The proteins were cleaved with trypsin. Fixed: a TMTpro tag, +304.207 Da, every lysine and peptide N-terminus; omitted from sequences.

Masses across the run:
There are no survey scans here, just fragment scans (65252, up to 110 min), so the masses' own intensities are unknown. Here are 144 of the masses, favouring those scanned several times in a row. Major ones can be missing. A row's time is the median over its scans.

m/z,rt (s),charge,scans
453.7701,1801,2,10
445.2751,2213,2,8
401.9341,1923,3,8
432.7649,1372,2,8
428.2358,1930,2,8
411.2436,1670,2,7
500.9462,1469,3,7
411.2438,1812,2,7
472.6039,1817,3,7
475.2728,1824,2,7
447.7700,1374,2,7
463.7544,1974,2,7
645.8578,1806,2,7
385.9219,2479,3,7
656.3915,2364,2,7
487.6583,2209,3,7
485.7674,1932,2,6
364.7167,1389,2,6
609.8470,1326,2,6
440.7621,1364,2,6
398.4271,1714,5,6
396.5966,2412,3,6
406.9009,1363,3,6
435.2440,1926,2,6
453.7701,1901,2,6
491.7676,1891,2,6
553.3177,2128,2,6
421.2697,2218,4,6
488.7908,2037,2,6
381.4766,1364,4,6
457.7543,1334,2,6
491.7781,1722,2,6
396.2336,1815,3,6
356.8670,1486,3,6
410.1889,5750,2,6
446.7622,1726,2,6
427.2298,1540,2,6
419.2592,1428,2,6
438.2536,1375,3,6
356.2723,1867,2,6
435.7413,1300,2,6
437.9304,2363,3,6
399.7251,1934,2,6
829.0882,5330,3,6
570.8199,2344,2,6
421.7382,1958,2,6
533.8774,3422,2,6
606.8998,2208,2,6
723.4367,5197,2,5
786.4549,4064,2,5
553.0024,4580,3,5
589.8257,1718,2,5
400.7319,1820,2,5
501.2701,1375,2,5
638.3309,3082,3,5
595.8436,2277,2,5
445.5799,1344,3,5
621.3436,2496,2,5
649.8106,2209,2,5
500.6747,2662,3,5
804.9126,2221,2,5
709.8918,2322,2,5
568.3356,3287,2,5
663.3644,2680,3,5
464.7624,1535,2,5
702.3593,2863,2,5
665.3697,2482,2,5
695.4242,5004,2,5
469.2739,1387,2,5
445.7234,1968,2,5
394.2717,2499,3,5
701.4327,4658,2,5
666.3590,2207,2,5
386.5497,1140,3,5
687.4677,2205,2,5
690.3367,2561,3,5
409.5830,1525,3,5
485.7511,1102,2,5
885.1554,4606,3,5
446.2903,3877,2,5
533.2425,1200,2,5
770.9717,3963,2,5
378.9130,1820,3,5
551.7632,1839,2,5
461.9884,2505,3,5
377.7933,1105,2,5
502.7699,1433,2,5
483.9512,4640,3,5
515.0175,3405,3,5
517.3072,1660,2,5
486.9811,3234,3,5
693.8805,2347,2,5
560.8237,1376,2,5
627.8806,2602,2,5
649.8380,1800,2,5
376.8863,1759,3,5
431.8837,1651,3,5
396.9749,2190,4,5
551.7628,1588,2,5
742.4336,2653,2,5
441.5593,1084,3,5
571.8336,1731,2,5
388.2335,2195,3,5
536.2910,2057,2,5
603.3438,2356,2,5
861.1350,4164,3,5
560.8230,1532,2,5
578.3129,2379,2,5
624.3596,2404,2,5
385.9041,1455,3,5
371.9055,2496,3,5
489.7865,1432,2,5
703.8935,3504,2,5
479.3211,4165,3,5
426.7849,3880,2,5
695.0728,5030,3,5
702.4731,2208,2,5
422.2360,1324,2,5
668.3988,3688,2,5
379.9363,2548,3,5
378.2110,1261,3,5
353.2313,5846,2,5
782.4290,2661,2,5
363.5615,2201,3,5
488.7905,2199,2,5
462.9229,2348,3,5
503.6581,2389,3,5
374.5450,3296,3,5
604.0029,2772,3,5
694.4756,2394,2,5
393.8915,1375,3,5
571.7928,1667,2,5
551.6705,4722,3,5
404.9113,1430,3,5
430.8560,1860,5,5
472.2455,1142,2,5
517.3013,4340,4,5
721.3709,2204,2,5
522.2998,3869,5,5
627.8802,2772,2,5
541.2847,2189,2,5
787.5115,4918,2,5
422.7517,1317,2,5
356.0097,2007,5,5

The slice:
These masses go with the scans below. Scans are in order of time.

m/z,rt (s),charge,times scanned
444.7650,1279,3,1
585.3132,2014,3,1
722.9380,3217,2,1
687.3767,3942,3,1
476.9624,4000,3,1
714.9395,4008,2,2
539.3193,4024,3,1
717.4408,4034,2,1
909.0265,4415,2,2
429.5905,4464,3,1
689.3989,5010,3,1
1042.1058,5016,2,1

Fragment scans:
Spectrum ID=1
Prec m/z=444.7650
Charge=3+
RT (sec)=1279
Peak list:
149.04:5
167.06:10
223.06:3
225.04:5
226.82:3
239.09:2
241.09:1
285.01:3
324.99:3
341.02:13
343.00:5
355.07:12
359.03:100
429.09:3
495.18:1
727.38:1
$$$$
Fragment ions: no assignments
Suggested sequence: not identified

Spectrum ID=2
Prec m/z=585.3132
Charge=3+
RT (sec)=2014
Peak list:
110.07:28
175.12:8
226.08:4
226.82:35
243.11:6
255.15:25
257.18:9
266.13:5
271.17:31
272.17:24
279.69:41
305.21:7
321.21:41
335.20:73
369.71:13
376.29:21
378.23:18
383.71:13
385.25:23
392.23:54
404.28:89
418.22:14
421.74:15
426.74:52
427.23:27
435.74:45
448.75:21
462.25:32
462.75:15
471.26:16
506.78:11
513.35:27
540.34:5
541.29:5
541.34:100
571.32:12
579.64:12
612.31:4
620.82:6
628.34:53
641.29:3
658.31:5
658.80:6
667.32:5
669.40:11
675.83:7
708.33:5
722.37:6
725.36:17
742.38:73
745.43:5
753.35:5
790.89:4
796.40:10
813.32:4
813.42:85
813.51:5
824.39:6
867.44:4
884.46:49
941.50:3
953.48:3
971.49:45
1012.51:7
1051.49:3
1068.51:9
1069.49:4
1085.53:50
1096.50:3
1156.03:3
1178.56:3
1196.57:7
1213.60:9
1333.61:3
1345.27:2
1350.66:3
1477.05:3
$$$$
Fragment ions: 541.34 b2; 404.28 b1; 813.42 y8; 335.20 b3++; 742.38 y7; 392.23 b4++; 628.34 y6; 426.74 b5-H2O++; 1085.53 y11; 884.46 y9; 971.49 y10; 435.74 b5++; 462.25 b6-H2O++; 271.17 b2++; 110.07 imm H; 427.23 b5-NH3++; 513.35 a2; 255.15 y2-NH3; 272.17 y2; 385.25 y3; 376.29 a1; 725.36 y7-NH3; 471.26 b6++; 462.75 b6-NH3++; 383.71 b4-NH3++; 579.64 precursor-NH3+++; 571.32 y5; 506.78 b7++; 669.40 b3; 796.40 y8-NH3; 1213.60 y12; 1068.51 y11-NH3; 175.12 y1; 305.21 whole tag; 1196.57 y12-NH3; 675.83 y13++; 243.11 int QN; 620.82 b10++; 667.32 y13-NH3++; 266.13 int HQ; 867.44 y9-NH3; 612.31 b10-NH3++; 953.48 y10-H2O; 941.50 b6; 1333.61 y13-NH3
Suggested sequence: VHQNSAANGGELPR (0.99)

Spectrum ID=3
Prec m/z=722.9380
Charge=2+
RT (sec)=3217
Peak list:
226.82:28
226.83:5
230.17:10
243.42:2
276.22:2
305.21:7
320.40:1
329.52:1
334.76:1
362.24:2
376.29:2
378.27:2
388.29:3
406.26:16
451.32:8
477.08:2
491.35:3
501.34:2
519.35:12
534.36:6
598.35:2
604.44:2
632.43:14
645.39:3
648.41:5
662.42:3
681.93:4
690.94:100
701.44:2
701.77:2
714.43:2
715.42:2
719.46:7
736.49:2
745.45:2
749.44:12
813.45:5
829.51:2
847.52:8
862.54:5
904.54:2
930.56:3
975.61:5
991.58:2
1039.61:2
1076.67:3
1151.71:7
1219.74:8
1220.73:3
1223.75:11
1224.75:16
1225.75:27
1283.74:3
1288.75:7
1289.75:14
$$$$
Fragment ions: 690.94 precursor-CH4SO++; 406.26 b1; 632.43 b3; 519.35 b2; 749.44 y4-CH4SO; 451.32 y1; 847.52 b5; 719.46 b4; 305.21 whole tag; 534.36 y2-CH4SO; 975.61 y6-CH4SO; 862.54 y5-CH4SO; 813.45 y4; 662.42 y3-CH4SO; 491.35 a2; 930.56 b6-CH4SO; 598.35 y2; 604.44 a3; 378.27 a1; 714.43 precursor-NH3++; 1039.61 y6; 501.34 b2-H2O; 829.51 b5-H2O
Suggested sequence: TILSQM[Oxidation]K (0.99)

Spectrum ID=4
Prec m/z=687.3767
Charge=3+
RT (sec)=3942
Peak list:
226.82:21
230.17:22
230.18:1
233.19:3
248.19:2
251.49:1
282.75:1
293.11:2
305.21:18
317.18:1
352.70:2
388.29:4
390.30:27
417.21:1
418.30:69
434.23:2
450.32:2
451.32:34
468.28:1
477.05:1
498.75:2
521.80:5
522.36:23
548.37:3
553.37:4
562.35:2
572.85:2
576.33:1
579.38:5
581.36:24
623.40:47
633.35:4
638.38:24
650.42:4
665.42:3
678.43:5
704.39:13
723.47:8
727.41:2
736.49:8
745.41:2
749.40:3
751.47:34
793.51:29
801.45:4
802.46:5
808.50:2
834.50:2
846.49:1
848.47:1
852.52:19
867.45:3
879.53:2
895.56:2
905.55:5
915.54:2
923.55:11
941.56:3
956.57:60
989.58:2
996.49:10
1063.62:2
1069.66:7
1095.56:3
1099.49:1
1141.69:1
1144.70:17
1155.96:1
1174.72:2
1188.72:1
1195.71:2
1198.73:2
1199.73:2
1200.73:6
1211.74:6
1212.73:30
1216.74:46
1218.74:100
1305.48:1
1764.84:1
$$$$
Fragment ions: 451.32 y1; 305.21 whole tag; 704.39 b5; 996.49 b7; 579.38 y2; 633.35 b4; 650.42 y3; 1095.56 b8; 867.45 b6; 562.35 y2-NH3; 576.33 b3
Suggested sequence: EAAGAYEVLSDAQK (0.90)
Likely also present: IYGITAK (2+, m/z 687.44): 522.36 y2; 581.36 b2; 623.40 y3; 638.38 b3; 736.49 y4; 751.47 b4; 793.51 y5; 852.52 b5; 923.55 b6; 956.57 y6

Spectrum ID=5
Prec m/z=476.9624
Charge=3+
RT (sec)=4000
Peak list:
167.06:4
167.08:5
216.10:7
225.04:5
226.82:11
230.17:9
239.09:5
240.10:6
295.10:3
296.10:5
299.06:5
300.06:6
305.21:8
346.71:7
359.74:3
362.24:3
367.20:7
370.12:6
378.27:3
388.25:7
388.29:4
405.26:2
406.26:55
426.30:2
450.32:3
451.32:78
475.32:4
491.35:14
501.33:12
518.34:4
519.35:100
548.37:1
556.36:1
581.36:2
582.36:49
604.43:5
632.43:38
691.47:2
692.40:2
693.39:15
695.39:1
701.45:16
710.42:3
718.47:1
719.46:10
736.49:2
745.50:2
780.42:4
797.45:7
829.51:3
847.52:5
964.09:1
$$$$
Compared with scan 3, the neutral mass is about 16.00 Da lighter. Recurring here: that scan's b1, b2, b3, b4, b5 and y1. Shifted by that mass: that scan's y2 to 582.36, y4 to 797.45.
Fragment ions: 519.35 b2; 451.32 y1; 406.26 b1; 582.36 y2; 632.43 b3; 701.45 b4-H2O; 693.39 y3-NH3; 491.35 a2; 501.33 b2-H2O; 719.46 b4; 305.21 whole tag; 216.10 int SQ; 797.45 y4; 604.43 a3; 847.52 b5; 780.42 y4-NH3; 710.42 y3; 378.27 a1; 829.51 b5-H2O; 691.47 a4; 692.40 y3-H2O
Suggested sequence: TILSQMK (0.99)

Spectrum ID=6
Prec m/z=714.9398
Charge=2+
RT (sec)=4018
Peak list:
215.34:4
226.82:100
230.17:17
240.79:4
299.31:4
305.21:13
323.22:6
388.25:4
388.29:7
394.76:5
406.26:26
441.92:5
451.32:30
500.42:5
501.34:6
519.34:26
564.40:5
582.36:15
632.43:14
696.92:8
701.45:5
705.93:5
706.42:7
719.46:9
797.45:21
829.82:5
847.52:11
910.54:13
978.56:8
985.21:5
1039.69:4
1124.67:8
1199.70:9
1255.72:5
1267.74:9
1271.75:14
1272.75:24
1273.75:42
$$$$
Same neutral mass as scan 5, in a different charge state and at about the same time. The peaks in common include that scan's b1, b2, b3, b4, b5, y1, y2 and y4.
Fragment ions: 451.32 y1; 519.34 b2; 406.26 b1; 797.45 y4; 582.36 y2; 632.43 b3; 910.54 y5; 305.21 whole tag; 847.52 b5; 719.46 b4; 978.56 b6; 706.42 precursor-NH3++; 501.34 b2-H2O; 705.93 precursor-H2O++; 701.45 b4-H2O
Suggested sequence: TILSQMK (0.99)

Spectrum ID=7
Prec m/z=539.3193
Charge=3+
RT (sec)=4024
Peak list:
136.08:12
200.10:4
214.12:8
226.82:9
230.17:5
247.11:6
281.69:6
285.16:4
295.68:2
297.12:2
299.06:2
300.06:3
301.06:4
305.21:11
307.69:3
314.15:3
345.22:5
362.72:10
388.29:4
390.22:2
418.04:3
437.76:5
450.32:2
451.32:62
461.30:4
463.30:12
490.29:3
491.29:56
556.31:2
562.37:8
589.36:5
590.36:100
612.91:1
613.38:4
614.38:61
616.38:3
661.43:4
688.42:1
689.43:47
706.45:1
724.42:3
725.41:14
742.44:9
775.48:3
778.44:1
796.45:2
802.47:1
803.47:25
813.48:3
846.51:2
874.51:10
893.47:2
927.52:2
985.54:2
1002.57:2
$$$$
Fragment ions: 590.36 b2; 451.32 y1; 614.38 y2; 491.29 b1; 689.43 b3; 803.47 b4; 725.41 y3-NH3; 463.30 a1; 136.08 imm Y; 305.21 whole tag; 874.51 b5; 742.44 y3; 562.37 a2; 214.12 int VN; 661.43 a3; 285.16 int VNA; 200.10 int AQ; 813.48 y4; 314.15 int NAQ; 775.48 a4; 307.69 y2++; 927.52 y5; 1002.57 b6; 846.51 a5; 985.54 b6-NH3; 796.45 y4-NH3
Suggested sequence: WVVNAQYK (0.99)

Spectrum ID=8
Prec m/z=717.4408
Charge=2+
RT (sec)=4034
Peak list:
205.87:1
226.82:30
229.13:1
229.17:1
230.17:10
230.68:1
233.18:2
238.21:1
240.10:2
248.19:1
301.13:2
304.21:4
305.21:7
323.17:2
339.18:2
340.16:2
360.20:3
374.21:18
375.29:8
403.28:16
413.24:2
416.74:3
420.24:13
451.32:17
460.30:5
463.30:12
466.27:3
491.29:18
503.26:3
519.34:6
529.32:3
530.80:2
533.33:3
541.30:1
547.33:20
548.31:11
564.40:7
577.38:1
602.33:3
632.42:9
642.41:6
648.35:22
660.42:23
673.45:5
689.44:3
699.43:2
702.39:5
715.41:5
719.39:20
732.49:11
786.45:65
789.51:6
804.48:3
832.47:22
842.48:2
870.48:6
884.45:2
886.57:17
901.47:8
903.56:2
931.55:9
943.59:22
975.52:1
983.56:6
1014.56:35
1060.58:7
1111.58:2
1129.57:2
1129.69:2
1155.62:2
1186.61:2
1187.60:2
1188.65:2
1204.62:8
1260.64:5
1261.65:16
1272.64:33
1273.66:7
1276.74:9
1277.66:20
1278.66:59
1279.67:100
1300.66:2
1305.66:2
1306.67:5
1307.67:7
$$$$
Fragment ions: 943.59 y7; 491.29 b1; 451.32 y1; 886.57 y6; 463.30 a1; 548.31 b2; 732.49 y4; 305.21 whole tag; 564.40 y2; 983.56 b7; 870.48 b6; 789.51 y5; 702.39 b4; 842.48 a6
Suggested sequence: WGPGPALK (0.99)
Likely also present: DIDALVEQAR (2+, m/z 717.40): 374.21 y3; 503.26 y4; 533.33 b2; 602.33 y5; 648.35 b3; 715.41 y6; 719.39 b4; 786.45 y7; 832.47 b5; 901.47 y8; 931.55 b6; 1014.56 y9; 1060.58 b7; 1188.65 b8

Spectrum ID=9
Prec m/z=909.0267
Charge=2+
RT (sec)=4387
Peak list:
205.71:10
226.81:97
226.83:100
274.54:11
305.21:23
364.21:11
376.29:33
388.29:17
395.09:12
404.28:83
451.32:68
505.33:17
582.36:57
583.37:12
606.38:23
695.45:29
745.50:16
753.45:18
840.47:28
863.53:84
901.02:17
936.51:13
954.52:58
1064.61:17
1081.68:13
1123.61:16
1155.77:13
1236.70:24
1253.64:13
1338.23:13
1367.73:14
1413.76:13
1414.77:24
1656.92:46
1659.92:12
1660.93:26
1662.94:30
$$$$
Fragment ions: 863.53 y5; 404.28 b1; 451.32 y1; 954.52 b6; 582.36 y2; 376.29 a1; 695.45 y3; 840.47 b5; 305.21 whole tag; 606.38 b3; 753.45 b4; 1064.61 y7; 505.33 b2; 1413.76 y10; 936.51 b6-H2O
Suggested sequence: VTTFSNPALMK (0.99)

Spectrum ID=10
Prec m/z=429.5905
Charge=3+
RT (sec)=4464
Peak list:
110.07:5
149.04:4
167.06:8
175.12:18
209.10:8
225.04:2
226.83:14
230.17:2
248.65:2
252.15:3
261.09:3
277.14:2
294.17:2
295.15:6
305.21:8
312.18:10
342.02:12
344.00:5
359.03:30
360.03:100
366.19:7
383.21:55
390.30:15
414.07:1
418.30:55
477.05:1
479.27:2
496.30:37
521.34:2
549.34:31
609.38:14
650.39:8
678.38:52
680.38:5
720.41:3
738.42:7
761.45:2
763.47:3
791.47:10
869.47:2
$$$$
Fragment ions: 418.30 b1; 383.21 y3; 678.38 b3; 496.30 y4; 549.34 b2; 175.12 y1; 390.30 a1; 609.38 y5; 791.47 b4; 312.18 y2; 650.39 a3; 305.21 whole tag; 209.10 int AH; 738.42 y6; 366.19 y3-NH3; 295.15 y2-NH3; 110.07 imm H; 763.47 a4; 261.09 int ME; 720.41 y6-H2O; 521.34 a2; 479.27 y4-NH3; 869.47 y7; 248.65 y4++; 294.17 y2-H2O
Suggested sequence: IMELIAHR (0.99)

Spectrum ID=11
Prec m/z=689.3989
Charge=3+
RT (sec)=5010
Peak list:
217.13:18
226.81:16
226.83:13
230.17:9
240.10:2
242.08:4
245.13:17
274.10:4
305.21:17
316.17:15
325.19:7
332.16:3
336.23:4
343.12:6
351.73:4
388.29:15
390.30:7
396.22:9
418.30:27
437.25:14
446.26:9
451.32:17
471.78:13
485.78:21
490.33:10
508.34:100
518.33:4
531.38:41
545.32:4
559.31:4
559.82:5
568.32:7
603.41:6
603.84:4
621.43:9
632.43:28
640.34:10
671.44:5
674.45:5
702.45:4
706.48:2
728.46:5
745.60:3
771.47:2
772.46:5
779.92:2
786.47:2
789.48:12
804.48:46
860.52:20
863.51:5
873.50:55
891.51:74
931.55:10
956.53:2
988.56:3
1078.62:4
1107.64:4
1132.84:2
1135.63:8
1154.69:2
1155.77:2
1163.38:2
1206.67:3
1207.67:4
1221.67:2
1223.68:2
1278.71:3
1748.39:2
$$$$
Fragment ions: 508.34 y2; 891.51 b6; 873.50 b6-H2O; 804.48 b5; 531.38 b2; 632.43 b3; 418.30 b1; 860.52 y6; 217.13 int PF-CO; 305.21 whole tag; 451.32 y1; 245.13 int PF; 316.17 int PFA; 789.48 y5; 490.33 y2-H2O; 931.55 y7; 621.43 y3; 1135.63 b8; 390.30 a1; 603.41 y3-H2O; 671.44 b4-H2O; 674.45 y4-H2O; 772.46 y5-NH3; 863.51 a6; 274.10 int TGD; 1107.64 a8; 1207.67 b9 13C; 1078.62 y8; 332.16 int SPF; 1206.67 b9; 988.56 b7; 240.10 int AAN[Ammonia-loss]; 786.47 b5-H2O
Suggested sequence: LLTGDSPFAAN[Ammonia-loss]ALGK (0.75)

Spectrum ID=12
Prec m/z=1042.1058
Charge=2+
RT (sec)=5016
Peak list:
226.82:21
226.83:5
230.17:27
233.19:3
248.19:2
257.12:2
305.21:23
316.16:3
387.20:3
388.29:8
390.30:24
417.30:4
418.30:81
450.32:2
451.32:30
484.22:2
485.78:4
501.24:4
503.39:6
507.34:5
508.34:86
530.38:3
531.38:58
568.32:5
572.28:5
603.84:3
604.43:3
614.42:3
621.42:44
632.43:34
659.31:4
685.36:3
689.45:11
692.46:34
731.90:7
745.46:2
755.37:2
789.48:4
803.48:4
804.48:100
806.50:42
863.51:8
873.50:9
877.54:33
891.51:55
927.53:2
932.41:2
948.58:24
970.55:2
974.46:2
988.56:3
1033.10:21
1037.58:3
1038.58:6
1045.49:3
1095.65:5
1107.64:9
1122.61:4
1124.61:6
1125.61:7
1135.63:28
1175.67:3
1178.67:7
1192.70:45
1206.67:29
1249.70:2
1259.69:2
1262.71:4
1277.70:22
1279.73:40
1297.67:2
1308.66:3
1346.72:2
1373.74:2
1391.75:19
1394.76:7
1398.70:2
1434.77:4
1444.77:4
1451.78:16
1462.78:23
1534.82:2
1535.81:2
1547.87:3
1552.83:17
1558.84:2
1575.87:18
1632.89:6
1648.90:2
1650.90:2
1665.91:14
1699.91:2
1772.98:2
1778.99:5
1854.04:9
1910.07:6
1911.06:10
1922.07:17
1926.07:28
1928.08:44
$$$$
Fragment ions: 804.48 b5; 508.34 y2; 418.30 b1; 531.38 b2; 891.51 b6; 1192.70 y9; 621.42 y3; 806.50 y5; 1279.73 y10; 632.43 b3; 692.46 y4; 877.54 y6; 451.32 y1; 1206.67 b9; 1135.63 b8; 948.58 y7; 390.30 a1; 1462.78 b12; 305.21 whole tag; 1277.70 b10; 1033.10 precursor-H2O++; 1391.75 b11; 1575.87 b13; 1552.83 y13; 1451.78 y12; 1665.91 y14; 689.45 b4; 873.50 b6-H2O; 1107.64 a8; 863.51 a6; 1394.76 y11; 1178.67 a9; 503.39 a2; 1632.89 b14; 1095.65 y8; 572.28 int PFAANA; 789.48 y5-NH3; 1262.71 y10-NH3; 501.24 int PFAAN; 1444.77 b12-H2O; 614.42 b3-H2O; 387.20 int PFAA; 1175.67 y9-NH3; 1547.87 a13; 988.56 b7; 316.16 int PFA; 604.43 a3; 1535.81 y13-NH3; 1648.90 y14-NH3; 1534.82 y13-H2O; 1373.74 b11-H2O; 1558.84 b13-NH3; 257.12 int AAN; 1249.70 a10; 1259.69 b10-H2O; 970.55 b7-H2O
Suggested sequence: LLTGDSPFAANALGK (0.99)

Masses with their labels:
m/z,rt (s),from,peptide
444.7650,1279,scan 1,unlabelled
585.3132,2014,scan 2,VHQNSAANGGELPR
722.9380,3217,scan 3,TILSQM[Oxidation]K
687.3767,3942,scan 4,EAAGAYEVLSDAQK
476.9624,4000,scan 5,TILSQMK
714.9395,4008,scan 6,TILSQMK
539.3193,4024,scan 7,WVVNAQYK
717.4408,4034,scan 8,WGPGPALK
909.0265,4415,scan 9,VTTFSNPALMK
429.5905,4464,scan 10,IMELIAHR
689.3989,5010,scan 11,LLTGDSPFAAN[Ammonia-loss]ALGK (uncertain)
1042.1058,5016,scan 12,LLTGDSPFAANALGK